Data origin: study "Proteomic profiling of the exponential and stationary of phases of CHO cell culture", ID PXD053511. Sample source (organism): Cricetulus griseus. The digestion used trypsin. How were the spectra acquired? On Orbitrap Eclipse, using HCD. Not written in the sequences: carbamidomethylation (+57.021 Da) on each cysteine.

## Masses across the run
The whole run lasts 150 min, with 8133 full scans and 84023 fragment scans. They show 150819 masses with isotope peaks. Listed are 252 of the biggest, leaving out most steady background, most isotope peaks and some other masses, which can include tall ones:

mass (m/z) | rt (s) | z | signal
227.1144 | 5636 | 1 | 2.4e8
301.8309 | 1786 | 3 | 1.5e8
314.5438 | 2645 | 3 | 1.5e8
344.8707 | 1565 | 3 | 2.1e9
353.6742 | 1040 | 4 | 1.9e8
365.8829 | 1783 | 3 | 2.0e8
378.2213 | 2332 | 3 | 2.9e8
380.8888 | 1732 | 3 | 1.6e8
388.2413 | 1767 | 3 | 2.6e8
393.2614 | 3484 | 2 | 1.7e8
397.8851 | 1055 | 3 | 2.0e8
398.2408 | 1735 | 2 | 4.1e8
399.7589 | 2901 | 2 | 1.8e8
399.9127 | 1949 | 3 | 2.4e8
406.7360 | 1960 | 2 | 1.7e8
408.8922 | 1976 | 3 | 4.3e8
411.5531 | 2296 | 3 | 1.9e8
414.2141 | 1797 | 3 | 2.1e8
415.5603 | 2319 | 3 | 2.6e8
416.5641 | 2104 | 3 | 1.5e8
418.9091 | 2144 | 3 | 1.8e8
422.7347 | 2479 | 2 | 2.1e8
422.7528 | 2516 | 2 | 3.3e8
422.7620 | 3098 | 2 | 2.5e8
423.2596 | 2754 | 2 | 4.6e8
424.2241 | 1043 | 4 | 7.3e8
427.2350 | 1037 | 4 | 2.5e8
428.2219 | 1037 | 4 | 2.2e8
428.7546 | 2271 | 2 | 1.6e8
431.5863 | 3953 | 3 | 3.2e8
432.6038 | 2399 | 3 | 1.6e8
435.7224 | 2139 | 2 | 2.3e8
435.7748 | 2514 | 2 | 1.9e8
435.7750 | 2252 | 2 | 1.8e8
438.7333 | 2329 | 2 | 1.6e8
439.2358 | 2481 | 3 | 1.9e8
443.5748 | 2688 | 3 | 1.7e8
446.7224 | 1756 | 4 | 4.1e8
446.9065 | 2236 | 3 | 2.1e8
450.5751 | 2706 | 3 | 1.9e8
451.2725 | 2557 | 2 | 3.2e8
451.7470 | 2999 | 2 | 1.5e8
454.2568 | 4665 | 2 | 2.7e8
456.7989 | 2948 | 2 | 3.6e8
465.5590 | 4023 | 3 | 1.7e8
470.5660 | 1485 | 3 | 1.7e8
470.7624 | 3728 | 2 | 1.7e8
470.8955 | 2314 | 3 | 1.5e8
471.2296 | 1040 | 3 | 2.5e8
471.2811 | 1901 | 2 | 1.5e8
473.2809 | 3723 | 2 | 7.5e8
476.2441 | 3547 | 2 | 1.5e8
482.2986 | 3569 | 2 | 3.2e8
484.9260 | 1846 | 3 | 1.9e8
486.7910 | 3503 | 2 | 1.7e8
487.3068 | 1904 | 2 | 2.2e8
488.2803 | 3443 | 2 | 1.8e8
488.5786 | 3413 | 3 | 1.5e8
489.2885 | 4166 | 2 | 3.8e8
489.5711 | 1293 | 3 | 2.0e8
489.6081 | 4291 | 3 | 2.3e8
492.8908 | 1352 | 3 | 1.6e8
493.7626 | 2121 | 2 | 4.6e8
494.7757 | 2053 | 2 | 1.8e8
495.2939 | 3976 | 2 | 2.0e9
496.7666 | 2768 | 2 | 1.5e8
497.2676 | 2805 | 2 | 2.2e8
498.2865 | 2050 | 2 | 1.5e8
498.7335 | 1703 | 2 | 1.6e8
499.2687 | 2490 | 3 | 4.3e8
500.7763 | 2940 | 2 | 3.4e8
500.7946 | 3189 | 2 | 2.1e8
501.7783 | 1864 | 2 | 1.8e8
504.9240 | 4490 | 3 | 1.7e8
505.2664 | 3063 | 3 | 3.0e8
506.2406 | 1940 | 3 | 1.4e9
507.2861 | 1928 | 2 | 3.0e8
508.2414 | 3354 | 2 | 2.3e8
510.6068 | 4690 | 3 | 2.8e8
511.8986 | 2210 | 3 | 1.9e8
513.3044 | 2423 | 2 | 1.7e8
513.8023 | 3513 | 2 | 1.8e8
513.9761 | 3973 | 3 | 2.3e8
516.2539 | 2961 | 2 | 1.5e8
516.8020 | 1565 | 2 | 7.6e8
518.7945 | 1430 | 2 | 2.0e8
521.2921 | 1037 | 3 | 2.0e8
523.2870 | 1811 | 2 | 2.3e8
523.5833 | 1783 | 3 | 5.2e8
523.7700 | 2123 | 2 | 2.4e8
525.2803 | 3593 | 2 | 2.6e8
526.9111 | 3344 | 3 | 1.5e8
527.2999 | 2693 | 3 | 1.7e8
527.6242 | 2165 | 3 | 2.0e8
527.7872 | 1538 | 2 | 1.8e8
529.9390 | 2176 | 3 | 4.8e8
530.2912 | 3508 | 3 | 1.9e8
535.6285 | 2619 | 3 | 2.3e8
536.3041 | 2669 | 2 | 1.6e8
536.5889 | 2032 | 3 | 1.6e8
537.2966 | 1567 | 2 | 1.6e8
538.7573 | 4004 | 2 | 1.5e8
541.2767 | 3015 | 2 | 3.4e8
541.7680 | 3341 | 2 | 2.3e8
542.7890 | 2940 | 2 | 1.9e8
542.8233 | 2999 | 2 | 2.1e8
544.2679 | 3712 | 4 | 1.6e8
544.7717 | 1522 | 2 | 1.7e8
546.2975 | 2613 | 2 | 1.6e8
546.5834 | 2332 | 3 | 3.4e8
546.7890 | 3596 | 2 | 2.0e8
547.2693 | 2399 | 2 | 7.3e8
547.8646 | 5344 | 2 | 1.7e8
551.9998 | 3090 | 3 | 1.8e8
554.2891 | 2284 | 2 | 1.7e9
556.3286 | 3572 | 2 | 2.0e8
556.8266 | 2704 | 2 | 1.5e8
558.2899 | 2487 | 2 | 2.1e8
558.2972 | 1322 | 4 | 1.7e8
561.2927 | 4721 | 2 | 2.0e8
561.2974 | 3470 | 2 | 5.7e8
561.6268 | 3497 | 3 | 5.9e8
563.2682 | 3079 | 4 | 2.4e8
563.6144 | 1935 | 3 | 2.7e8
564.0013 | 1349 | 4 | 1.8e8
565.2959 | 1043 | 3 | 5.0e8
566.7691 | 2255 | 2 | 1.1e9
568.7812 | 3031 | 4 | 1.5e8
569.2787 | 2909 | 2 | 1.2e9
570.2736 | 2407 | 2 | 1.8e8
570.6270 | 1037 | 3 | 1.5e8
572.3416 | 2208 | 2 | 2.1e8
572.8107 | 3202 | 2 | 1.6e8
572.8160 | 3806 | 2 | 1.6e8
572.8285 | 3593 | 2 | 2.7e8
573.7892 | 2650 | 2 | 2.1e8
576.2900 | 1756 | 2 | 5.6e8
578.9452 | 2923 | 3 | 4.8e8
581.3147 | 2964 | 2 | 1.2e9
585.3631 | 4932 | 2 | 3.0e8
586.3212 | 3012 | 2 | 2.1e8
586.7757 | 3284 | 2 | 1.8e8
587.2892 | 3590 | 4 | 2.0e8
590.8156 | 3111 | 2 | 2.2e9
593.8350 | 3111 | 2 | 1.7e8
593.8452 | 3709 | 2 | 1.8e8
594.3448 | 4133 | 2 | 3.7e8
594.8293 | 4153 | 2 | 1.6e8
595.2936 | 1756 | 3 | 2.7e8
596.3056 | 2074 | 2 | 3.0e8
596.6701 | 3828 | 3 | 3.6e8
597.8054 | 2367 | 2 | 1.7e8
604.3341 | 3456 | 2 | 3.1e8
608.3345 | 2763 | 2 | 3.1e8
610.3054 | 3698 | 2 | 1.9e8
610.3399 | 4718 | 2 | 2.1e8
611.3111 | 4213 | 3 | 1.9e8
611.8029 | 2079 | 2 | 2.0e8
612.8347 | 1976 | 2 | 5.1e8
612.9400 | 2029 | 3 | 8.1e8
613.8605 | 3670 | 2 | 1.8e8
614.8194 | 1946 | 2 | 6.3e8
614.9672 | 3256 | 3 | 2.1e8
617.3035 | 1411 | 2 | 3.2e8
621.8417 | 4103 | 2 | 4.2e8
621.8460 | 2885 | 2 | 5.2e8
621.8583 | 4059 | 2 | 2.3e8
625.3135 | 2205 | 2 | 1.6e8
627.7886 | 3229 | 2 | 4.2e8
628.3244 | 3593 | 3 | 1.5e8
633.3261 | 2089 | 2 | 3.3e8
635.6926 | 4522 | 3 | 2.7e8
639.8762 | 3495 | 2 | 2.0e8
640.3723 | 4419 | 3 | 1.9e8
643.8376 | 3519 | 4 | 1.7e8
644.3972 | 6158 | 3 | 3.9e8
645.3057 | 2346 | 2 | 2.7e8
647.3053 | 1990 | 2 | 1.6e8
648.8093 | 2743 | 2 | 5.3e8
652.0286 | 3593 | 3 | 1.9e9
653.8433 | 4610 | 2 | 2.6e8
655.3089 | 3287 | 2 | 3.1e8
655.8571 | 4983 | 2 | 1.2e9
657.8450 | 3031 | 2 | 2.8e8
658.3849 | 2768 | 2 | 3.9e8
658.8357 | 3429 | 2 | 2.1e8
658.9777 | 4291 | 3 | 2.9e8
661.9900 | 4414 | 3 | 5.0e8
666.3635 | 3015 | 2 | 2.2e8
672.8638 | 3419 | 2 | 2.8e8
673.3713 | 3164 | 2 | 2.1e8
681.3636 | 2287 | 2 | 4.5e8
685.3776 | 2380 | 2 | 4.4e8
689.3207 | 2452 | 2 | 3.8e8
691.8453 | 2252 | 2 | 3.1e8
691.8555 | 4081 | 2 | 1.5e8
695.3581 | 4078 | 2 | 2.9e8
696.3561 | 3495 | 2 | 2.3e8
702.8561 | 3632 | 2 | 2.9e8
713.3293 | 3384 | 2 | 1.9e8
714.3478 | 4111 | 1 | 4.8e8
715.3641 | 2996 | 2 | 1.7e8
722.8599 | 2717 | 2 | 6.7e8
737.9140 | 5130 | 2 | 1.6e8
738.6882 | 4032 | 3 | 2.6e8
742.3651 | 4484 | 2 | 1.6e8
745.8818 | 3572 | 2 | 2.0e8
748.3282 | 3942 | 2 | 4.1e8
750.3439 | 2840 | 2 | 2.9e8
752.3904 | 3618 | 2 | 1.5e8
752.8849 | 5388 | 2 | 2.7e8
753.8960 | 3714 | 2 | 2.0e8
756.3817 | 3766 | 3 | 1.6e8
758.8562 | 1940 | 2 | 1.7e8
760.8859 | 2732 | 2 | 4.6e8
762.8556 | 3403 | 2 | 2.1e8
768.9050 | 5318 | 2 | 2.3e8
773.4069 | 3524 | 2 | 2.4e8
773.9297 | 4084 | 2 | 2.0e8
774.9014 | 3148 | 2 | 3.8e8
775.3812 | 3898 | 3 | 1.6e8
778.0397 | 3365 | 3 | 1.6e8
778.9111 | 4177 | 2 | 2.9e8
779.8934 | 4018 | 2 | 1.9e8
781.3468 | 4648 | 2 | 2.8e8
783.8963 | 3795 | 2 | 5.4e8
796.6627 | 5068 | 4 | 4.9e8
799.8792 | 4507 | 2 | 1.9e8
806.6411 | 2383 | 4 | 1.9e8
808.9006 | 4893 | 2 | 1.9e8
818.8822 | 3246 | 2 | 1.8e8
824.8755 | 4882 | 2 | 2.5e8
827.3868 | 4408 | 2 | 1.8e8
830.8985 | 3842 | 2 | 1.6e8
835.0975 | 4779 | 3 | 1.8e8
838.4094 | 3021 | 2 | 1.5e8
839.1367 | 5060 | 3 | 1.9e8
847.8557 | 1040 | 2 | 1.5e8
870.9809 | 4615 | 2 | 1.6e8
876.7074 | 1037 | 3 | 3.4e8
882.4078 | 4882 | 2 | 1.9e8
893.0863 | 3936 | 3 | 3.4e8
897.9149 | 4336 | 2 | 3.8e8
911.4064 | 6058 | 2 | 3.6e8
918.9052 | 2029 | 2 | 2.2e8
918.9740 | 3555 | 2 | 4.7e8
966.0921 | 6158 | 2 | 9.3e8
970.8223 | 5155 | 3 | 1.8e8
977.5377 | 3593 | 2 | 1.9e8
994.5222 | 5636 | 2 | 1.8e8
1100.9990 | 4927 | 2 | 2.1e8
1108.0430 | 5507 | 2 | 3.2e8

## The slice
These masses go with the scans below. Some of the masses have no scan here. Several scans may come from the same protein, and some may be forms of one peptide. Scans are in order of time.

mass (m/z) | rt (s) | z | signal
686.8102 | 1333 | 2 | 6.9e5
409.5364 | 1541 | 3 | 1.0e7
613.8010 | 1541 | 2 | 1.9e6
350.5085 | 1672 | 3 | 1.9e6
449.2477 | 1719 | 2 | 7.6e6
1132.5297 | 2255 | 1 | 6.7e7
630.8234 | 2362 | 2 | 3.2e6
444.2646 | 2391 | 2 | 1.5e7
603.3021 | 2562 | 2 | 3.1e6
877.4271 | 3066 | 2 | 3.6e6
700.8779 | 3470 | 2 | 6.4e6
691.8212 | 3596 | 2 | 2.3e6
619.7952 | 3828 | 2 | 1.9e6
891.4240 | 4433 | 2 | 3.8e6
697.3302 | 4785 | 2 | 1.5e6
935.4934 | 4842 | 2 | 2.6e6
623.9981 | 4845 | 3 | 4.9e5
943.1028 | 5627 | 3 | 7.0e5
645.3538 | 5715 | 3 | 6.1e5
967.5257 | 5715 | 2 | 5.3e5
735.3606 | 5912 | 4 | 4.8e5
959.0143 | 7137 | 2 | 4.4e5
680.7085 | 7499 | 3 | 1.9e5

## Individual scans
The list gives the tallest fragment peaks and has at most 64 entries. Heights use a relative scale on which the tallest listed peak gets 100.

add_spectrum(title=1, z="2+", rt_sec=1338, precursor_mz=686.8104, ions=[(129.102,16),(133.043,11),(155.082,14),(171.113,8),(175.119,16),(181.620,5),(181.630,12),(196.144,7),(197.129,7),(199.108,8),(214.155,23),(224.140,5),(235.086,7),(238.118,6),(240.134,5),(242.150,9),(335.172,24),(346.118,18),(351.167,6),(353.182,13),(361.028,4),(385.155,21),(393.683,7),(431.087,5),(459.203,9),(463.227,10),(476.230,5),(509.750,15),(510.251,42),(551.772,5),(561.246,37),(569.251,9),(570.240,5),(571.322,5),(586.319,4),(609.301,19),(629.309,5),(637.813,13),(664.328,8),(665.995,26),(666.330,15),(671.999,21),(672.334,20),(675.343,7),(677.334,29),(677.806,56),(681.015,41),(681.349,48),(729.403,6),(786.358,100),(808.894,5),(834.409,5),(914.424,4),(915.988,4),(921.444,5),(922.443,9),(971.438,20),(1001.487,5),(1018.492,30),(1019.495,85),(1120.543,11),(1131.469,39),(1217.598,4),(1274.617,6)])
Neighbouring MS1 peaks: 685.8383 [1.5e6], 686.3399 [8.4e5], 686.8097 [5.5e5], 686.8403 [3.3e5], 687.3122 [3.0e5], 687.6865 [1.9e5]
Plausible peptides:
1. QICGQPQPCER (99%)
Source protein: Zinc finger CCCH type, antiviral 1 (Zc3hav1, G3HH79)
Peak assignments: y6 at 786.36 | precursor-H2O++ at 677.81 | y9 at 1131.47 | y4 at 561.25 | a2 at 214.16 | b3-NH3 at 385.16 | y8 at 971.44 | internal-CGQ at 346.12 | y1 at 175.12 | immonium C(cam) at 133.04 | b2 at 242.15 | b5-H2O at 569.25 | b4 at 459.20 | y6++ at 393.68 | b5-NH3 at 570.24 | b2-H2O at 224.14 | y7 at 914.42

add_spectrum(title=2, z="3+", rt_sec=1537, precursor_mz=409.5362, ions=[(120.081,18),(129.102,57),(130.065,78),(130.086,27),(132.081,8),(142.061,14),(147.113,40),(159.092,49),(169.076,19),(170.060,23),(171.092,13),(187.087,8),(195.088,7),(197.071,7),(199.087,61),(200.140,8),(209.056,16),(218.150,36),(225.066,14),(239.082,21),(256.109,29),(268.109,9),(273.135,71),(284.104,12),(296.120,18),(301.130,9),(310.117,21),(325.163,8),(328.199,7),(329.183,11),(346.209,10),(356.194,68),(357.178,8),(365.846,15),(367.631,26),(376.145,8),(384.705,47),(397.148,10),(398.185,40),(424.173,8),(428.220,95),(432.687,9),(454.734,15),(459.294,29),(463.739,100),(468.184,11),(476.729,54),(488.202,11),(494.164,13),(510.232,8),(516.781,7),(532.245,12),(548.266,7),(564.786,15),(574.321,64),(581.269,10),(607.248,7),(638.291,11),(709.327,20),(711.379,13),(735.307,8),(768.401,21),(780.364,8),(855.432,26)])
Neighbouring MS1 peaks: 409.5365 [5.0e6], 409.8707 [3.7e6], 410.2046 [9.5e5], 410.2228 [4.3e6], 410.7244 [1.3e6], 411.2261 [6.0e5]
Plausible peptides:
1. NWASGHDLQAK (99%)
Source protein: NADH dehydrogenase [ubiquinone] 1 alpha subcomplex subunit 7 (Ndufa7, G3I5R3)
Peak assignments: y9++ at 463.74 | y8++ at 428.22 | a2 at 273.14 | y6++ at 356.19 | y5 at 574.32 | y1-H2O at 129.10 | immonium W at 159.09 | y7++ at 384.71 | y1 at 147.11 | y2 at 218.15 | y4 at 459.29 | y1-NH3 at 130.09 | y8 at 855.43 | internal-GHD at 310.12 | y7 at 768.40 | y9-H2O++ at 454.73 | y6 at 711.38 | b2-NH3 at 284.10 | y3-NH3 at 329.18 | y3 at 346.21 | internal-SGHD at 397.15 | b2 at 301.13 | b8-NH3++ at 432.69 | y2-H2O at 200.14 | internal-DLQ at 357.18 | b7-NH3++ at 376.15 | internal-GH at 195.09 | y3-H2O at 328.20 | y10-NH3++ at 548.27

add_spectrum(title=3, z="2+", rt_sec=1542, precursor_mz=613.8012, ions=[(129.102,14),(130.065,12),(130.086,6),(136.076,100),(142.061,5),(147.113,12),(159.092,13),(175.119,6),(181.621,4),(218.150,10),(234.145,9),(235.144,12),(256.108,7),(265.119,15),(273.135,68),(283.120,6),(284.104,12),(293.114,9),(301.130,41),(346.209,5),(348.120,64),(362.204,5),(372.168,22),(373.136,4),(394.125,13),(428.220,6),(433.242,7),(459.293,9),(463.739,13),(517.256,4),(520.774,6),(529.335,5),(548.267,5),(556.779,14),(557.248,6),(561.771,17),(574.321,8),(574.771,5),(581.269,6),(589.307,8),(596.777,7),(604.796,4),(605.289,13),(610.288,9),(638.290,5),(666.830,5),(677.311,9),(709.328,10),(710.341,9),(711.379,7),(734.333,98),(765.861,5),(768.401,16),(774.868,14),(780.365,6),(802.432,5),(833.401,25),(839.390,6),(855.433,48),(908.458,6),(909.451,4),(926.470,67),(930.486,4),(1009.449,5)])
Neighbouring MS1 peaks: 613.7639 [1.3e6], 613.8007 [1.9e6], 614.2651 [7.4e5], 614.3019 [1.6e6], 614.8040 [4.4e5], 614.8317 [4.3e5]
The same neutral mass as scan 2, in a different charge state and at about the same time. Shared peaks include scan 2's y3, y4, y5, y6, y7, y8, y8++ and y9++.
Plausible peptides:
1. NWASGHDLQAK (99%)
Source protein: NADH dehydrogenase [ubiquinone] 1 alpha subcomplex subunit 7 (Ndufa7, G3I5R3)
Peak assignments: a2 at 273.14 | y9 at 926.47 | y8 at 855.43 | b2 at 301.13 | b3 at 372.17 | y7 at 768.40 | y10++ at 556.78 | y1-H2O at 129.10 | precursor-NH3++ at 605.29 | y9++ at 463.74 | immonium W at 159.09 | b2-NH3 at 284.10 | y1 at 147.11 | y2 at 218.15 | y4 at 459.29 | y5 at 574.32 | y6 at 711.38 | b2-H2O at 283.12 | y9-H2O at 908.46 | y8++ at 428.22 | y1-NH3 at 130.09 | y10-NH3++ at 548.27 | y3 at 346.21 | b9 at 1009.45 | precursor-H2O++ at 604.80 | y9-NH3 at 909.45

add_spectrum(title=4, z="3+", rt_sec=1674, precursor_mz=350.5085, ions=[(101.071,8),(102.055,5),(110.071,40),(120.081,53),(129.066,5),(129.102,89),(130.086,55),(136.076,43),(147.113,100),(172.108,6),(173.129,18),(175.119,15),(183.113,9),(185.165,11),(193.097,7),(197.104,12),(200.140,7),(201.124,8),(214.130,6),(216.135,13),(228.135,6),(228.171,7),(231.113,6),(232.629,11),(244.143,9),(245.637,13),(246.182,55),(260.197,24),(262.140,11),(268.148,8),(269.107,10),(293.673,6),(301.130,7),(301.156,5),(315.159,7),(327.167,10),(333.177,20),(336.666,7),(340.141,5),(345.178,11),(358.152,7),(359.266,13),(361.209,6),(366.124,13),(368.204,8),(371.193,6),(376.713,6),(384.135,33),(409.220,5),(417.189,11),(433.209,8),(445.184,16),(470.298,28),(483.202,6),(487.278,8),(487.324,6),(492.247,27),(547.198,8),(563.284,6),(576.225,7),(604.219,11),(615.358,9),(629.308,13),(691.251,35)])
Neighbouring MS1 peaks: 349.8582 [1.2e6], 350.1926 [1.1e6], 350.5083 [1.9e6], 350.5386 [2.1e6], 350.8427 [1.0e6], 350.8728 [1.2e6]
Plausible peptides:
1. LSGYHMDVK (99%)
Source protein: Zinc finger CCCH type, antiviral 1 (Zc3hav1, G3HH79)
Peak assignments: y1 at 147.11 | y1-H2O at 129.10 | y1-NH3 at 130.09 | y2 at 246.18 | immonium Y at 136.08 | immonium H at 110.07 | internal-HMD at 384.14 | y4 at 492.25 | a2 at 173.13 | internal-SGYH at 445.18 | y5 at 629.31 | b2-H2O at 183.11 | internal-YHMD at 547.20 | b2 at 201.12 | internal-GYH at 358.15 | y5++ at 315.16 | y2-H2O at 228.17 | internal-HMDV at 483.20 | y3 at 361.21
Probable co-eluting peptide: SKEFAQVIK/3 at m/z 350.54, with b2 at 216.14 | y2 at 260.20 | b3 at 345.18 | y3 at 359.27 | y4 at 487.32 | b5 at 563.28

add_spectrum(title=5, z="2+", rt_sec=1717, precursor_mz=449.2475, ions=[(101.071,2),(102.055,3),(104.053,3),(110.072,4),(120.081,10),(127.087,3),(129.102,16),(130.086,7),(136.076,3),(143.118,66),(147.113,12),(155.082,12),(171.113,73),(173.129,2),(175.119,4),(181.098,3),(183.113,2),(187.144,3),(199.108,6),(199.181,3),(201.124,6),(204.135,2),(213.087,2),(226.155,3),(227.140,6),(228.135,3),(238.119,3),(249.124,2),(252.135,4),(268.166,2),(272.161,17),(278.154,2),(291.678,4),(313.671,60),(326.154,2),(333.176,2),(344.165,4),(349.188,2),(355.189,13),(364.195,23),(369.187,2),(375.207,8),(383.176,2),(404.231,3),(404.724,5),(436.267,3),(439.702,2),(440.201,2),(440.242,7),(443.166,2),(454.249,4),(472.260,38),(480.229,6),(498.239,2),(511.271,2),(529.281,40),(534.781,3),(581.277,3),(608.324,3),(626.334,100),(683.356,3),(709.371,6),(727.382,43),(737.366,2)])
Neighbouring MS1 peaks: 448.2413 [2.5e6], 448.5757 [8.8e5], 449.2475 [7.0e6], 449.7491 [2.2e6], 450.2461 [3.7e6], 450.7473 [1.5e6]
Plausible peptides:
1. AVTPGPPMK (99%)
Source protein: NADH dehydrogenase [ubiquinone] 1 alpha subcomplex subunit 7 (Ndufa7, G3I5R3)
Peak assignments: y6 at 626.33 | b2 at 171.11 | a2 at 143.12 | y6++ at 313.67 | y7 at 727.38 | y5 at 529.28 | y4 at 472.26 | y7++ at 364.20 | b3 at 272.16 | y1-H2O at 129.10 | y7-H2O++ at 355.19 | y1 at 147.11 | internal-PG at 155.08 | y3 at 375.21 | precursor-H2O++ at 440.24 | y1-NH3 at 130.09 | y7-H2O at 709.37 | internal-PGPPM at 480.23 | internal-VT at 201.12 | internal-TP at 199.11 | y8-H2O++ at 404.72 | internal-PGP at 252.14 | y4-H2O at 454.25 | internal-TP-H2O at 181.10 | immonium M at 104.05 | internal-PG-CO at 127.09 | y2 at 278.15 | internal-PGPP at 349.19 | internal-VT-H2O at 183.11 | internal-PPM at 326.15 | internal-VT-CO at 173.13 | internal-GPPM at 383.18

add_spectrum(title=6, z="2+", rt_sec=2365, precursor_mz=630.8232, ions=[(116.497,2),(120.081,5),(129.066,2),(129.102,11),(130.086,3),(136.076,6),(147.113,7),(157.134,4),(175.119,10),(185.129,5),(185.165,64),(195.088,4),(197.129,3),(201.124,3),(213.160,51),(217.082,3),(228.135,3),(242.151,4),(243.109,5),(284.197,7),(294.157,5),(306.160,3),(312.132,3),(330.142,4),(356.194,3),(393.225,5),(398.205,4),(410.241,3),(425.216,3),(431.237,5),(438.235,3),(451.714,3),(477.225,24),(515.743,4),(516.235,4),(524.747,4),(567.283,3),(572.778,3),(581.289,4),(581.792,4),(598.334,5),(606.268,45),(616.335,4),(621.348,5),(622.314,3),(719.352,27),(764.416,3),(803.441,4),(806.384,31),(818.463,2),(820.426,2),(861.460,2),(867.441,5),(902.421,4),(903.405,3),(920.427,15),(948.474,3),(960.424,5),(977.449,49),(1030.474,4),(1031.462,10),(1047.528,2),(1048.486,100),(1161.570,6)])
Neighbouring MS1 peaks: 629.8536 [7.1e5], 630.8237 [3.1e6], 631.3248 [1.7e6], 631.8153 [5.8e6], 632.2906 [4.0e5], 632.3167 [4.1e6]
Plausible peptides:
1. VLAGNSIEGNMR (99%)
Source protein: Zinc finger CCCH type, antiviral 1 (Zc3hav1, G3HH79)
Peak assignments: y10 at 1048.49 | a2 at 185.17 | b2 at 213.16 | y9 at 977.45 | y5 at 606.27 | y7 at 806.38 | y6 at 719.35 | y4 at 477.23 | y8 at 920.43 | y1 at 175.12 | y10-NH3 at 1031.46 | b3 at 284.20 | y11 at 1161.57 | y9-NH3 at 960.42 | internal-AGN at 243.11 | internal-LA at 185.13 | y11++ M+1 at 581.79 | internal-AGNS at 330.14 | y10-NH3++ at 516.24 | y11++ at 581.29 | y10-H2O++ at 515.74 | y10-H2O at 1030.47 | internal-LA-CO at 157.13 | y10++ at 524.75 | internal-LAG at 242.15 | y8-H2O at 902.42 | b5-NH3 at 438.24 | precursor-NH3++ at 622.31 | y2 at 306.16 | internal-SI at 201.12 | y11-NH3++ at 572.78 | y8-H2O++ at 451.71 | internal-LAGN at 356.19 | y8-NH3 at 903.41 | internal-AG at 129.07

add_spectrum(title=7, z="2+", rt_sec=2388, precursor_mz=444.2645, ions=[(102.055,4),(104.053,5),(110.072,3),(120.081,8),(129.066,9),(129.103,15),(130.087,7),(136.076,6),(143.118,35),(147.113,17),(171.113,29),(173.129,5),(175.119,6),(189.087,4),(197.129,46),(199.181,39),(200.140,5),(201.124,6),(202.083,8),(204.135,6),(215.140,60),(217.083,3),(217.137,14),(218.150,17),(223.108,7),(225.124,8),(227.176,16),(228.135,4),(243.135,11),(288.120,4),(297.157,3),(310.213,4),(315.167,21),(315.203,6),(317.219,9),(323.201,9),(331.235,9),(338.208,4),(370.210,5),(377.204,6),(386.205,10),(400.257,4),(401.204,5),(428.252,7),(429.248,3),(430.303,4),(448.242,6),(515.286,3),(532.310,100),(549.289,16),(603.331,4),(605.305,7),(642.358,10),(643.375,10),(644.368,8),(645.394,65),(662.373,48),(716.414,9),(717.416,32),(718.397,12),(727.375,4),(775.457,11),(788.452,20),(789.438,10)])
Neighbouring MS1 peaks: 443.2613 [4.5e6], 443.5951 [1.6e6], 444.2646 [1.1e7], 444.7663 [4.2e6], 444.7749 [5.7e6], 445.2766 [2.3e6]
Plausible peptides:
1. VAASEILGK (95%)
Source protein: Zinc finger CCCH type, antiviral 1 (Zc3hav1, G3HH79)
Peak assignments: a2 at 143.12 | y7 at 717.42 | b2 at 171.11 | y8 at 788.45 | y1 at 147.11 | y1-H2O at 129.10 | y3 at 317.22 | y1-NH3 at 130.09 | y2 at 204.14 | immonium E at 102.06 | y4 at 430.30
Probable co-eluting peptide: LLLTATEK/2 at m/z 444.77, with b2 at 227.18 | y3 at 377.20 | y4 at 448.24 | y5 at 549.29 | y6 at 662.37 | y7 at 775.46

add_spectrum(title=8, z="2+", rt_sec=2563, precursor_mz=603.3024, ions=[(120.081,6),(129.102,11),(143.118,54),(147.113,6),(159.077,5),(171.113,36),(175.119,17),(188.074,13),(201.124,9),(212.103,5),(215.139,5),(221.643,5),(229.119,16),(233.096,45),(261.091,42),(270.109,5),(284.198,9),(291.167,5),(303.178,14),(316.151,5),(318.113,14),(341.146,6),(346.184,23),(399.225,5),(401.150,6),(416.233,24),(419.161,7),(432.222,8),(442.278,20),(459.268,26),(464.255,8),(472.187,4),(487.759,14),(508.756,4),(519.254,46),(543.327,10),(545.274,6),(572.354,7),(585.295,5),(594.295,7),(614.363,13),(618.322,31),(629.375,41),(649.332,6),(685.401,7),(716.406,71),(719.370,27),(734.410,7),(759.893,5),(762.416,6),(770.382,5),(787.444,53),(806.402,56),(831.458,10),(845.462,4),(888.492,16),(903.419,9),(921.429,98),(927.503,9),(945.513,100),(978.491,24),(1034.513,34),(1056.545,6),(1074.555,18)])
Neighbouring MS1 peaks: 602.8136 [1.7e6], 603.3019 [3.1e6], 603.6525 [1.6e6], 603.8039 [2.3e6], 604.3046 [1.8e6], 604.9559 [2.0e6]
Plausible peptides:
1. MEGTASGILGNR (99%)
Source protein: Zinc finger CCCH type, antiviral 1 (Zc3hav1, G3HH79)
Peak assignments: y10 at 945.51 | y7 at 716.41 | y8 at 787.44 | a2 at 233.10 | b2 at 261.09 | y6 at 629.38 | y4 at 459.27 | y3 at 346.18 | y11 at 1074.56 | y1 at 175.12 | y9 at 888.49 | b3 at 318.11 | y10-H2O at 927.50 | y10-H2O++ at 464.26 | y5 at 572.35 | b4 at 419.16 | precursor-H2O++ at 594.30 | b4-H2O at 401.15 | y11-H2O at 1056.55 | internal-GT at 159.08 | b5-H2O at 472.19
Probable co-eluting peptide: GIIDSTVSEQR/2 at m/z 602.81, with b2 at 171.11 | b3 at 284.20 | y2 at 303.18 | b4 at 399.23 | y3 at 432.22 | y4 at 519.25 | y5 at 618.32 | y6 at 719.37 | y7 at 806.40 | y8 at 921.43 | y9 at 1034.51

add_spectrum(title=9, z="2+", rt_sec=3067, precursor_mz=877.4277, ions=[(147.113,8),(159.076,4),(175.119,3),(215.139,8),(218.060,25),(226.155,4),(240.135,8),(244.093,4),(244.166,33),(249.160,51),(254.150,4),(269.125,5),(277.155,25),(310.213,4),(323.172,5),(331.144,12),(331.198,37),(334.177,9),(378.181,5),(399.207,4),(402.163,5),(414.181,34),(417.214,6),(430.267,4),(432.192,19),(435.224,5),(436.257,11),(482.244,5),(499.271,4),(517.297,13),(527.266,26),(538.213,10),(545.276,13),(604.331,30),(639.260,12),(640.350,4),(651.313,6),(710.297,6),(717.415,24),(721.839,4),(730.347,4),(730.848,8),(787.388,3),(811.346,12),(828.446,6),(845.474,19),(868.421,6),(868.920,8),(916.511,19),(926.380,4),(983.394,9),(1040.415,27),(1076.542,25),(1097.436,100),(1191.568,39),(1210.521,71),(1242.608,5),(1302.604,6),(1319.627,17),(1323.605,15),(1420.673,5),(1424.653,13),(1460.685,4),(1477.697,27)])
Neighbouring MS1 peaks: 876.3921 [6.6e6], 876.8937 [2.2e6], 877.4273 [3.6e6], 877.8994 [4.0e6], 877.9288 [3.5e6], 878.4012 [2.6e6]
Plausible peptides:
1. YLGTQDCAQLSSVSPK (99%)
Source protein: Zinc finger CCCH type, antiviral 1 (Zc3hav1, G3HH79)
Peak assignments: a2 at 249.16 | y11 at 1191.57 | y3 at 331.20 | y2 at 244.17 | y6 at 604.33 | y14 at 1477.70 | b2 at 277.16 | y10 at 1076.54 | y7 at 717.42 | y9 at 916.51 | y8 at 845.47 | y12 at 1319.63 | y5 at 517.30 | b5-H2O at 545.28 | b3 at 334.18 | precursor-NH3++ at 868.92 | y1 at 147.11 | y12-NH3 at 1302.60 | y12-H2O++ at 651.31 | y8-NH3 at 828.45 | precursor-H2O++ at 868.42 | b4-H2O at 417.21 | y13 at 1420.67 | b4 at 435.22 | internal-GTQD at 402.16 | y2-H2O at 226.16 | y4 at 430.27 | y14-H2O++ at 730.35 | internal-QD at 244.09 | internal-GT at 159.08 | y15-NH3++ at 787.39
Probable co-eluting peptide: GCITIIGGGDTATCCAK/2 at m/z 877.90, with b2 at 218.06 | b3 at 331.14 | y3 at 378.18 | b4 at 432.19 | y4 at 538.21 | y5 at 639.26 | y6 at 710.30 | y7 at 811.35 | y9 at 983.39 | y10 at 1040.42 | y11 at 1097.44 | y12 at 1210.52 | y13 at 1323.61 | y14 at 1424.65

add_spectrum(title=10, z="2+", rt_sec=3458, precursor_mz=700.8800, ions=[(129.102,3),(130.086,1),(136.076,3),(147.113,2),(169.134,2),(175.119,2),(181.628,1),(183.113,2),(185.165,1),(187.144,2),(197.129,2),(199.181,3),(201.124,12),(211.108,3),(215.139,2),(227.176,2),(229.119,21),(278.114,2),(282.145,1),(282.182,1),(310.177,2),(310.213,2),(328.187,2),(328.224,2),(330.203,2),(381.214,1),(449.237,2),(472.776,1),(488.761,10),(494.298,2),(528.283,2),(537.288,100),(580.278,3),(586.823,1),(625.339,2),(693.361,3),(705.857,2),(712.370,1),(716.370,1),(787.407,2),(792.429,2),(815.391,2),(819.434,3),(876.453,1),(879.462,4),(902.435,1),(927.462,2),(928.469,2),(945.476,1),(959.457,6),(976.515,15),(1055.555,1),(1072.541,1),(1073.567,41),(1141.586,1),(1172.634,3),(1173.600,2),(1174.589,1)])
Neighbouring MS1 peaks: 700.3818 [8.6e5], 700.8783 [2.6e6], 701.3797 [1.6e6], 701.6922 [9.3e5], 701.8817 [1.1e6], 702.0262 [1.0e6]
Plausible peptides:
1. EVVPPSVIMSSQK (99%)
Source protein: NADH dehydrogenase [ubiquinone] 1 alpha subcomplex subunit 7 (Ndufa7, G3I5R3)
Peak assignments: y10++ at 537.29 | y10 at 1073.57 | b2 at 229.12 | y9 at 976.52 | a2 at 201.12 | y9++ at 488.76 | y8 at 879.46 | b2-H2O at 211.11 | y6 at 693.36 | y11 at 1172.63 | y1-H2O at 129.10 | y5 at 580.28 | internal-VP at 197.13 | y10-H2O++ at 528.28 | b3 at 328.19 | y1 at 147.11 | internal-VP-CO at 169.13 | y4 at 449.24 | internal-PPSVIM at 625.34 | b3-H2O at 310.18 | internal-PPSVI at 494.30 | y7 at 792.43 | internal-VPPS at 381.21 | y11++ at 586.82 | y1-NH3 at 130.09 | internal-PPS at 282.15 | y10-H2O at 1055.56
Probable co-eluting peptide: LLTIGDANGEIQR/2 at m/z 700.38, with y1 at 175.12 | b2 at 227.18 | b3 at 328.22 | y6 at 716.37 | y7 at 787.41 | y8 at 902.44 | y9 at 959.46 | y10 at 1072.54

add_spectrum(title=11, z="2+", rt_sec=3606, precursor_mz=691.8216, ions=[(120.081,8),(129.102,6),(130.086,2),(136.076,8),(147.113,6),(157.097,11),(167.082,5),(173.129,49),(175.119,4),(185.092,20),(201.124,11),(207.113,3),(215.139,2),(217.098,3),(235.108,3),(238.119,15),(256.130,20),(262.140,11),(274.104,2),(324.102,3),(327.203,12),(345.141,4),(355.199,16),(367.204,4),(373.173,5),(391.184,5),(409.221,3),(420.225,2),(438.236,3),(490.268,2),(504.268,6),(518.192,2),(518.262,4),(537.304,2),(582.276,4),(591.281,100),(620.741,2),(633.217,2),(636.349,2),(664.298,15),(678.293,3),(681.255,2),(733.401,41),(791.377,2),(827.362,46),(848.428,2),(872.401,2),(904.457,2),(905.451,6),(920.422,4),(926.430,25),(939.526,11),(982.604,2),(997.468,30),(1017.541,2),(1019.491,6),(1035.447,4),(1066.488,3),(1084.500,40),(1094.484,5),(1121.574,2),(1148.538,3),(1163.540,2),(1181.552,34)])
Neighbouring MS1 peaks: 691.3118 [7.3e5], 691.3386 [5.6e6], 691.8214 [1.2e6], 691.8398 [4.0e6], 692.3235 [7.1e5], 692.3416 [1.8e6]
Plausible peptides:
1. FSENGDPGGLFSR (90%)
Source protein: Zinc finger CCCH type, antiviral 1 (Zc3hav1, G3HH79)
Peak assignments: y7 at 733.40 | immonium F at 120.08 | y10 at 1019.49 | y9 at 905.45 | y1 at 175.12 | y7++ at 367.20 | b2-H2O at 217.10 | a2 at 207.11 | y11 at 1148.54 | b2 at 235.11 | y3 at 409.22 | y8 at 848.43 | y6 at 636.35 | b5-NH3 at 518.19 | b6-NH3 at 633.22
Probable co-eluting peptide: SLPSAVYCIEDK/2 at m/z 691.34, with y1 at 147.11 | b2 at 201.12 | y2 at 262.14 | y3 at 391.18 | y4 at 504.27 | y5 at 664.30 | y6 at 827.36 | y7 at 926.43 | y8 at 997.47 | y9 at 1084.50 | y10 at 1181.55

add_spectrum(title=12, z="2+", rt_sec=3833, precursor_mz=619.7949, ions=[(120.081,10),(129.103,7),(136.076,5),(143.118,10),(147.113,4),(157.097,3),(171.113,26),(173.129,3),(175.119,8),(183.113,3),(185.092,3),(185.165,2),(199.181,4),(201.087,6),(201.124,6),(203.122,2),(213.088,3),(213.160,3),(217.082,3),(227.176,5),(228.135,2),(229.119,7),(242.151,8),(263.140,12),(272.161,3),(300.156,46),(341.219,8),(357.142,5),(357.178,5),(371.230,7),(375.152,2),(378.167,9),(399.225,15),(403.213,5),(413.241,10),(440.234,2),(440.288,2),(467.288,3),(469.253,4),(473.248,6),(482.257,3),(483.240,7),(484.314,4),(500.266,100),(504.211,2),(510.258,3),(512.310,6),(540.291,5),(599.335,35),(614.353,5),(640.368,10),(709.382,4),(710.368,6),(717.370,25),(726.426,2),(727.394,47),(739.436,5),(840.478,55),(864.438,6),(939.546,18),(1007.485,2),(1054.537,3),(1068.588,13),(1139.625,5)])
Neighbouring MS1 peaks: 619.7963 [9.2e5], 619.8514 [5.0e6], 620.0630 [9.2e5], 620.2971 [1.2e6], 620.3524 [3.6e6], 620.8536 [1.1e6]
Plausible peptides:
1. DTGTFPFPSNR (90%)
Source protein: Zinc finger CCCH type, antiviral 1 (Zc3hav1, G3HH79)
Peak assignments: y6 at 717.37 | immonium F at 120.08 | y1 at 175.12 | y4 at 473.25 | y7 at 864.44 | b4-H2O at 357.14 | b2 at 217.08 | b5-H2O at 504.21 | b4 at 375.15
Probable co-eluting peptide: VAEVLQVPPMR/2 at m/z 619.85, with b2 at 171.11 | b3 at 300.16 | b4 at 399.23 | y3 at 403.21 | y4 at 500.27 | b5 at 512.31 | y5 at 599.34 | b6 at 640.37 | y6 at 727.39 | b7 at 739.44 | y7 at 840.48 | y8 at 939.55 | y9 at 1068.59 | y10 at 1139.63

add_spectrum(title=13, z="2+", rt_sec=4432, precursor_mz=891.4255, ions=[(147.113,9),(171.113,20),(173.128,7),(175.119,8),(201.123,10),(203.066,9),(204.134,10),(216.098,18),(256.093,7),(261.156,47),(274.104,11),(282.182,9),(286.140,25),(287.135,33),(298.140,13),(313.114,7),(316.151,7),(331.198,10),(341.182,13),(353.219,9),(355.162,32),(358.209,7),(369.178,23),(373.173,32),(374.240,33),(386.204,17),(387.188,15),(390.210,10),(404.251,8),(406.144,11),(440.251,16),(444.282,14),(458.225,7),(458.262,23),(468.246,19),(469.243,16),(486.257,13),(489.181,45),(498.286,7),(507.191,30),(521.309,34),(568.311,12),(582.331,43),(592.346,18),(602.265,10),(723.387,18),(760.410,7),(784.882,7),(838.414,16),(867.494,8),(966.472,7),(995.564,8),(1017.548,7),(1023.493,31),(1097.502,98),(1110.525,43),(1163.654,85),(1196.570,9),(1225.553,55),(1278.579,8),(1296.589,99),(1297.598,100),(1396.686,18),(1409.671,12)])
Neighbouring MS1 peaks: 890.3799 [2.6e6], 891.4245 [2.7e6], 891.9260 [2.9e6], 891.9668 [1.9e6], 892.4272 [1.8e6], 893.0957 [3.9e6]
Plausible peptides:
1. VADSIADSGQDMAFLGGK (99%)
Source protein: Zinc finger CCCH type, antiviral 1 (Zc3hav1, G3HH79)
Peak assignments: y13 M+1 at 1297.60 | y13 at 1296.59 | y12 at 1225.55 | y3 at 261.16 | y11 at 1110.53 | y5 at 521.31 | y4 at 374.24 | b4 at 373.17 | b4-H2O at 355.16 | y10 at 1023.49 | b3 at 286.14 | a5 at 458.26 | b2 at 171.11 | b5-H2O at 468.25 | y6 at 592.35 | y7 at 723.39 | y8 at 838.41 | internal-ADSI at 387.19 | internal-DSI-H2O at 298.14 | b5 at 486.26 | y14 at 1409.67 | internal-ADS at 274.10 | internal-SI at 201.12 | y2 at 204.13 | internal-DS at 203.07 | y1 at 147.11 | y13-H2O at 1278.58 | internal-DSI at 316.15 | internal-SI-CO at 173.13 | y9 at 966.47 | internal-ADS-H2O at 256.09

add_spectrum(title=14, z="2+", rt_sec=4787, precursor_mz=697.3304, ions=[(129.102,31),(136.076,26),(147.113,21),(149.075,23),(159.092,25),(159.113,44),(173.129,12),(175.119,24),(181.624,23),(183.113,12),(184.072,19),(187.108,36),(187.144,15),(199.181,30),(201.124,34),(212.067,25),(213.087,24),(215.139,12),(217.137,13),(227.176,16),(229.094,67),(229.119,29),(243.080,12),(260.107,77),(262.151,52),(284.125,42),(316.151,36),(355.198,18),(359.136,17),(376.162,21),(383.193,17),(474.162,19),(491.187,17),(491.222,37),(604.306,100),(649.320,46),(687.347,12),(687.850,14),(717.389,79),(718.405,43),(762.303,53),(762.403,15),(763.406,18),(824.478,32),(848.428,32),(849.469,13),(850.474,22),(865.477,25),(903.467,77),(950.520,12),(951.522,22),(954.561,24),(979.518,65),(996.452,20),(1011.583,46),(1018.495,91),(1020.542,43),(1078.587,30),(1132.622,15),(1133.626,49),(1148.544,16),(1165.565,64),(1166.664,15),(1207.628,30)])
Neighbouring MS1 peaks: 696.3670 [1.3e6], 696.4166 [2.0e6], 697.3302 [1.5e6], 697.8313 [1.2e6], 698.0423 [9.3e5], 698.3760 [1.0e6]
Plausible peptides:
1. NNFDWIINDSR (99%)
Source protein: Zinc finger CCCH type, antiviral 1 (Zc3hav1, G3HH79)
Peak assignments: y5 at 604.31 | y8 at 1018.50 | y6 at 717.39 | y7 at 903.47 | b2 at 229.09 | y9 at 1165.57 | y2 at 262.15 | y4 at 491.22 | b2-NH3 at 212.07 | immonium W at 159.09 | y1 at 175.12 | b3 at 376.16 | b4-NH3 at 474.16 | b4 at 491.19 | b3-NH3 at 359.14 | y9-NH3 at 1148.54

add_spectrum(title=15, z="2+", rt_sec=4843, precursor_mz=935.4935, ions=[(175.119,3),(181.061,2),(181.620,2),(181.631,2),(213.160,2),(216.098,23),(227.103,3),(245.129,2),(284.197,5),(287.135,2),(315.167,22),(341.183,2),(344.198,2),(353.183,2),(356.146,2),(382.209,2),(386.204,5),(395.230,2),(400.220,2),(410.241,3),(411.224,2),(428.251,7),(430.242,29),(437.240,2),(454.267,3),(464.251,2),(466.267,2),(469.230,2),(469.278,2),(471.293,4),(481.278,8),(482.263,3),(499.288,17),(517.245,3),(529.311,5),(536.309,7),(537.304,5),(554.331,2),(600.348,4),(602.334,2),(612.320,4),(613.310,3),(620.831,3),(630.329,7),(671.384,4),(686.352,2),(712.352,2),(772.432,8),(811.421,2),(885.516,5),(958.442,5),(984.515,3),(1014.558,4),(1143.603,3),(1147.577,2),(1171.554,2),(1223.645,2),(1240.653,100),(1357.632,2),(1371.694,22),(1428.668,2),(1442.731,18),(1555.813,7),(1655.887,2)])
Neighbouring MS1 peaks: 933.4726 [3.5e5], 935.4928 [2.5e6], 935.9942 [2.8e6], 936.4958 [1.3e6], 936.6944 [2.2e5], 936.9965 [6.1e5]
Plausible peptides:
1. SQVLAMPEEITAAVPASR (99%)
Source protein: Zinc finger CCCH type, antiviral 1 (Zc3hav1, G3HH79)
Peak assignments: y12 at 1240.65 | y4 at 430.24 | b2 at 216.10 | y13 at 1371.69 | b3 at 315.17 | y14 at 1442.73 | b5 at 499.29 | y8 at 772.43 | b5-H2O at 481.28 | b4 at 428.25 | y15 at 1555.81 | b6 at 630.33 | y5 at 529.31 | internal-VLA at 284.20 | y9 at 885.52 | y6 at 600.35 | y10 at 1014.56 | y7 at 671.38 | a5 at 471.29 | b6-H2O at 612.32 | y1 at 175.12 | b4-H2O at 410.24 | y12++ at 620.83 | b5-NH3 at 482.26 | internal-PE at 227.10 | y11 at 1143.60 | internal-VL at 213.16 | internal-PEEI at 469.23 | a6 at 602.33 | y13++ at 686.35 | internal-PEE at 356.15 | b4-NH3 at 411.22

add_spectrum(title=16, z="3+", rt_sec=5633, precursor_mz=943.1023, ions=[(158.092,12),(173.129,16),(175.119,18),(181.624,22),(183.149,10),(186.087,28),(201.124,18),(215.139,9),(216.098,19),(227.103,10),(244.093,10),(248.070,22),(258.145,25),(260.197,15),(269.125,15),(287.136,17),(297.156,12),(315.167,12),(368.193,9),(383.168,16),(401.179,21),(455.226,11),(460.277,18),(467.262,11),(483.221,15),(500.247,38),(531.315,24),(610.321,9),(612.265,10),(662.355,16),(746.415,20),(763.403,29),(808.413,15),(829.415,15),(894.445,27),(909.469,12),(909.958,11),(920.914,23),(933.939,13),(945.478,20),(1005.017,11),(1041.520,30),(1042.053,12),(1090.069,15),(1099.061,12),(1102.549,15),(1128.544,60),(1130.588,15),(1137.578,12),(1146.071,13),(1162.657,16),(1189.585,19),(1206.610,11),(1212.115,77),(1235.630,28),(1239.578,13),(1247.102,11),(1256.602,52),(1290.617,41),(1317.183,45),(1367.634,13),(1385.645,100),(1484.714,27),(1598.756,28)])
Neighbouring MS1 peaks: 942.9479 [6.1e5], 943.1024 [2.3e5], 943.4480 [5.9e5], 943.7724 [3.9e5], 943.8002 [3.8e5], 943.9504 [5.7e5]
Plausible peptides:
1. SCSDSSSNLAASGFHLDVTQTLEAMAK (90%)
Source protein: Zinc finger CCCH type, antiviral 1 (Zc3hav1, G3HH79)
Peak assignments: y25++ at 1290.62 | y7 at 763.40 | b2 at 248.07 | y18++ at 945.48 | y23++ at 1189.59 | y2-NH3 at 201.12 | y6 at 662.36 | y21++ at 1102.55 | y22++ at 1146.07 | y11 at 1206.61 | y17++ at 909.96 | y24++ at 1247.10
Probable co-eluting peptide: NATNVEQSFMTMAAEIK/2 at m/z 942.95, with b2 at 186.09 | y2 at 260.20 | b3 at 287.14 | b4 at 401.18 | y4 at 460.28 | b5 at 500.25 | y5 at 531.32 | y8 at 894.45 | y10 at 1128.54 | y11 at 1256.60 | y12 at 1385.65 | y13 at 1484.71 | y14 at 1598.76

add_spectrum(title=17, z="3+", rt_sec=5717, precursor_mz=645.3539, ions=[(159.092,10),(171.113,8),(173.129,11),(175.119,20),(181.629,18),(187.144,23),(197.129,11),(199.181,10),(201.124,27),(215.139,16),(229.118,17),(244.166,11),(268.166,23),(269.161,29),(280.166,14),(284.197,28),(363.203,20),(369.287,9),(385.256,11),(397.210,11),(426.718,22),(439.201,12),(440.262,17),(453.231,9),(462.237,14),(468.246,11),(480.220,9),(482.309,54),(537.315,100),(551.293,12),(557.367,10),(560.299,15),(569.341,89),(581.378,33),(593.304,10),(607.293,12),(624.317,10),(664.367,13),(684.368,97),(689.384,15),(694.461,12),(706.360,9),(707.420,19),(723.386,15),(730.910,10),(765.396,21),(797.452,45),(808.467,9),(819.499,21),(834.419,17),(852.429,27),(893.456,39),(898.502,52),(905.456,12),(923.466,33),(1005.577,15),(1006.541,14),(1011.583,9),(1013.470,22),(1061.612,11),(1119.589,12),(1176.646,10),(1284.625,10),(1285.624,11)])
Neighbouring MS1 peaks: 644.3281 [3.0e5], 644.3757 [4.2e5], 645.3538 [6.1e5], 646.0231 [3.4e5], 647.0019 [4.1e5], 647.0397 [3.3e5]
Plausible peptides:
1. QPVMPAVEALTLDSPPLR (99%)
Source protein: Zinc finger CCCH type, antiviral 1 (Zc3hav1, G3HH79)
Peak assignments: y6 at 684.37 | y5 at 569.34 | y4 at 482.31 | y8 at 898.50 | y7 at 797.45 | b9 at 923.47 | b8 at 852.43 | internal-VE-CO at 201.12 | internal-PAV at 268.17 | internal-LT-CO at 187.14 | y1 at 175.12 | b8-H2O at 834.42 | internal-VE at 229.12 | internal-LT at 215.14 | b7 at 723.39 | b6-NH3 at 607.29 | b11-H2O at 1119.59 | b4-NH3 at 439.20 | b9-H2O at 905.46 | internal-PAVE at 397.21 | internal-PAVEA at 468.25 | y3 at 385.26 | internal-PV at 197.13 | y14-H2O++ at 730.91 | b6 at 624.32 | b7-NH3 at 706.36 | y9 at 1011.58 | internal-AV at 171.11

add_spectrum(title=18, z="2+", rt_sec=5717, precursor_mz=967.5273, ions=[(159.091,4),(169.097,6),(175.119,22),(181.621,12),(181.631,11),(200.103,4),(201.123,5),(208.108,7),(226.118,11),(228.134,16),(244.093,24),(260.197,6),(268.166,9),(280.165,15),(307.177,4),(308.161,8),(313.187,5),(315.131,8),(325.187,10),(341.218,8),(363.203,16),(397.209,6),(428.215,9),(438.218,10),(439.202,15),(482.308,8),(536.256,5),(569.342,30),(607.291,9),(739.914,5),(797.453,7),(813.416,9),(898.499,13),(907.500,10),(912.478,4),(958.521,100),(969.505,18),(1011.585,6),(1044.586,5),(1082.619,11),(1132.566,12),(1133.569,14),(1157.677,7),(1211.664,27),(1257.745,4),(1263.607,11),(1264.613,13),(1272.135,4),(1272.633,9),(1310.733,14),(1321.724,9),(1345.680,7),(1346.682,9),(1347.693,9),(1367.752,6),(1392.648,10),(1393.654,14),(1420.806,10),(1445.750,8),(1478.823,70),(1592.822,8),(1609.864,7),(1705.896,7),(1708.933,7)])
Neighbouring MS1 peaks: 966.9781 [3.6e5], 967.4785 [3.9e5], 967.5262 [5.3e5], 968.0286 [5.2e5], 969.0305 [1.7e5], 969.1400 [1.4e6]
Same neutral mass as scan 17, in a different charge state and at about the same time. Recurring here: scan 17's y1, y4, y5, y7, y8 and y9.
Plausible peptides:
1. QPVMPAVEALTLDSPPLR (99%)
Source protein: Zinc finger CCCH type, antiviral 1 (Zc3hav1, G3HH79)
Peak assignments: precursor-H2O++ at 958.52 | y14 at 1478.82 | y5 at 569.34 | y11 at 1211.66 | y1 at 175.12 | b4-NH3 at 439.20 | y12 at 1310.73 | y8 at 898.50 | y10 at 1082.62 | b2 at 226.12 | b3 at 325.19 | b4-H2O at 438.22 | internal-PAV at 268.17 | b13-H2O at 1347.69 | b6-NH3 at 607.29 | b3-NH3 at 308.16 | y4 at 482.31 | y15 at 1609.86 | b2-H2O at 208.11 | y16 at 1708.93 | y7 at 797.45 | internal-PA at 169.10 | y9 at 1011.59 | internal-PAVE at 397.21 | y14++ at 739.91 | b5-NH3 at 536.26 | b3-H2O at 307.18
Probable co-eluting peptide: IAQDLEMYGVNYFEIK/2 at m/z 966.98, with y2 at 260.20 | b3 at 313.19 | b4 at 428.22 | y6 at 813.42 | y7 at 912.48 | y8 at 969.51 | y9 at 1132.57 | y10 at 1263.61 | y11 at 1392.65

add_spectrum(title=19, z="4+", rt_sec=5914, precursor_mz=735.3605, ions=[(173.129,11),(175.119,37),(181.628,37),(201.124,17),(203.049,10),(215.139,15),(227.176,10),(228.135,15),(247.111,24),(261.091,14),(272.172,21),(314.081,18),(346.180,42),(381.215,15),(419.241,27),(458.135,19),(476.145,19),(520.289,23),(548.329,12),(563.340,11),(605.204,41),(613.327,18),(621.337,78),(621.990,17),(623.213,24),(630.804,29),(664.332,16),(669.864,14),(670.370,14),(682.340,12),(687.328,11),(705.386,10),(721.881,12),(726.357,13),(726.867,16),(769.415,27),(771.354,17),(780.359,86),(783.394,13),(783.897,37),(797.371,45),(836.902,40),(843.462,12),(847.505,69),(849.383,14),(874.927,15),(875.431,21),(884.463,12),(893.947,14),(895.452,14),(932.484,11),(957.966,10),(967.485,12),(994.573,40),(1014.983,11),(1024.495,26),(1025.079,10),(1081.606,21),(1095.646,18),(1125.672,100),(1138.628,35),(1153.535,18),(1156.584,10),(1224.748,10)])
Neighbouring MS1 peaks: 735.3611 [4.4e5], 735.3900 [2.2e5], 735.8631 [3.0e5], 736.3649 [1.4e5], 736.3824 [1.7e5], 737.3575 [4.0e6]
Plausible peptides:
1. DHSVEPLRDPNPSDILENLDDSVFSK (90%)
Source protein: Male-specific lethal 1 homolog (Msl1, A0A9J7GD91)
Peak assignments: b14++ at 780.36 | y7 at 797.37 | b15++ at 836.90 | b11++ at 630.80 | y9 at 1024.50 | y10 at 1153.54 | b14-H2O++ at 771.35 | y6-H2O at 664.33 | y3 at 381.22 | y6 at 682.34 | b18++ at 1014.98 | b17++ at 957.97

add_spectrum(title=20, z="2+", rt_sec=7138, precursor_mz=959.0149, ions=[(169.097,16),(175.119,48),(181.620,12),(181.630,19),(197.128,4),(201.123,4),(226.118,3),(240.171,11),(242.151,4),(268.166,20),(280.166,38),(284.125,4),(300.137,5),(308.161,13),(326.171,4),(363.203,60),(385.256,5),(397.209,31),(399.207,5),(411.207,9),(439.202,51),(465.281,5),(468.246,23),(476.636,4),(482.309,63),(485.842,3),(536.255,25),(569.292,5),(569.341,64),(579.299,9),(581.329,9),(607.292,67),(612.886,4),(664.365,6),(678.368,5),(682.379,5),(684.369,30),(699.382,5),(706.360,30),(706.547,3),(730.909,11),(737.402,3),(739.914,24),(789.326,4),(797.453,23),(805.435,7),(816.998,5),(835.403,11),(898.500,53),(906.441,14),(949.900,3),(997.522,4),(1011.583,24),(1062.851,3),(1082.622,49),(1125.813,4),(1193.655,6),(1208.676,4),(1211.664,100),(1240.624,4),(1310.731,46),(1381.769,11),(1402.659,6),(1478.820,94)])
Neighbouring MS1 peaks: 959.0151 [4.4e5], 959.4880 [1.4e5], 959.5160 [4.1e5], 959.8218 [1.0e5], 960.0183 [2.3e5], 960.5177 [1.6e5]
Relative to scan 17, this peptide measures about 17.02 Da lighter. The peaks in common include that scan's y1, y3, y4, y5, y6, y7, y8 and y9. Moved by the same mass: scan 17's b6 to 607.29, b7 to 706.36, b8 to 835.40, b9 to 906.44.
Plausible peptides:
1. [Gln->pyro-Glu]-QPVMPAVEALTLDSPPLR (99%)
Source protein: Zinc finger CCCH type, antiviral 1 (Zc3hav1, G3HH79)
Peak assignments: y11 at 1211.66 | y14 at 1478.82 | b6 at 607.29 | y5 at 569.34 | y4 at 482.31 | y8 at 898.50 | b4 at 439.20 | y10 at 1082.62 | y1 at 175.12 | y12 at 1310.73 | a3 at 280.17 | internal-PAVE at 397.21 | y6 at 684.37 | b7 at 706.36 | b5 at 536.26 | y9 at 1011.58 | y14++ at 739.91 | internal-PAVEA at 468.25 | y7 at 797.45 | internal-PAV at 268.17 | internal-PA at 169.10 | b9 at 906.44 | b3 at 308.16 | b8 at 835.40 | y13 at 1381.77 | y14-H2O++ at 730.91 | a6 at 579.30 | a4 at 411.21 | internal-PAVEAL at 581.33 | y15++ at 805.44 | y11-H2O at 1193.66 | a7 at 678.37 | y4-NH3 at 465.28 | internal-VMPA at 399.21 | y13-H2O++ at 682.38 | y3 at 385.26 | internal-MPA at 300.14 | internal-PV at 197.13

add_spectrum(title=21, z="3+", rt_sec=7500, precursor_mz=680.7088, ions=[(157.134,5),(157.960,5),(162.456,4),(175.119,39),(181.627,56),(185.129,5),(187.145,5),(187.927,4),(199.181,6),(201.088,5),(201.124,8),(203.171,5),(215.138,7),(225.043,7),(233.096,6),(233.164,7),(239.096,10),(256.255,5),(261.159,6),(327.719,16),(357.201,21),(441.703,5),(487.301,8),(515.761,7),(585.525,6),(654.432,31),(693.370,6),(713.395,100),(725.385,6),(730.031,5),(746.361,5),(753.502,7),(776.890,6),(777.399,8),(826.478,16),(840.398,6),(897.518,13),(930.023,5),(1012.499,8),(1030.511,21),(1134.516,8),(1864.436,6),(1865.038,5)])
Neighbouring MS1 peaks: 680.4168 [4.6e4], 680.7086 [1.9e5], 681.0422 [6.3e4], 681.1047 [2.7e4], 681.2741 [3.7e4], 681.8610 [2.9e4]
Plausible peptides:
1. MTLEELLAEIALPEAQLR (90%)
Source protein: Zinc finger CCCH type, antiviral 1 (Zc3hav1, G3HH79)
Peak assignments: y6 at 713.40 | y1 at 175.12 | y6++ at 357.20 | b9 at 1030.51 | y7 at 826.48 | y8 at 897.52 | y4 at 487.30 | b9-H2O at 1012.50 | internal-TL at 215.14 | b2 at 233.10 | internal-AE at 201.09 | internal-TL-CO at 187.15 | internal-LA-CO at 157.13 | internal-LA at 185.13

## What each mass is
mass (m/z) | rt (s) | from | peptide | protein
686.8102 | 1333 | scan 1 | QICGQPQPCER | Zc3hav1
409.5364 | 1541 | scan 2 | NWASGHDLQAK | Ndufa7
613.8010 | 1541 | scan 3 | NWASGHDLQAK | Ndufa7
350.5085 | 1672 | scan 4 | LSGYHMDVK | Zc3hav1
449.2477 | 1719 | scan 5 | AVTPGPPMK | Ndufa7
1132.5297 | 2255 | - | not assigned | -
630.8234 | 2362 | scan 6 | VLAGNSIEGNMR | Zc3hav1
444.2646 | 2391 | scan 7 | VAASEILGK | Zc3hav1
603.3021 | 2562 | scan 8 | MEGTASGILGNR | Zc3hav1
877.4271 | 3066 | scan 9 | YLGTQDCAQLSSVSPK | Zc3hav1
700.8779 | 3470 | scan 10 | EVVPPSVIMSSQK | Ndufa7
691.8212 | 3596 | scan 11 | FSENGDPGGLFSR | Zc3hav1
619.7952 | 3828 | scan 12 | DTGTFPFPSNR | Zc3hav1
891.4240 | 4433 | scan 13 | VADSIADSGQDMAFLGGK | Zc3hav1
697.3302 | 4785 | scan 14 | NNFDWIINDSR | Zc3hav1
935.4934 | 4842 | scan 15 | SQVLAMPEEITAAVPASR | Zc3hav1
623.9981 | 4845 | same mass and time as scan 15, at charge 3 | SQVLAMPEEITAAVPASR | Zc3hav1
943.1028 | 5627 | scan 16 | SCSDSSSNLAASGFHLDVTQTLEAMAK | Zc3hav1
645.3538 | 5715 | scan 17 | QPVMPAVEALTLDSPPLR | Zc3hav1
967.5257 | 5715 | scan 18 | QPVMPAVEALTLDSPPLR | Zc3hav1
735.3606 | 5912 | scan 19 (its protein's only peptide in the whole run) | DHSVEPLRDPNPSDILENLDDSVFSK | Msl1 (rests on one peptide)
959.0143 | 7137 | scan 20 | [Gln->pyro-Glu]-QPVMPAVEALTLDSPPLR | Zc3hav1
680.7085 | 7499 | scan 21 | MTLEELLAEIALPEAQLR | Zc3hav1

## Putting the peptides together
- Scans 1, 4, 6, 7, 8, 9, 11, 12, 13, 14, 15, 16, 17, 18, 20 and 21: 14 peptides of Zinc finger CCCH type, antiviral 1 (Zc3hav1, G3HH79). These scans cover residues 21-38, 160-170, 295-310, 321-360, 365-373, 396-407, 437-454, 513-530, 543-551, 782-810, 884-894 and 929-940 of its 989 residues.
- Scans 2, 3, 5 and 10: 3 peptides of NADH dehydrogenase [ubiquinone] 1 alpha subcomplex subunit 7 (Ndufa7, G3I5R3). These scans cover residues 13-23, 62-74 and 94-102 of its 113 residues.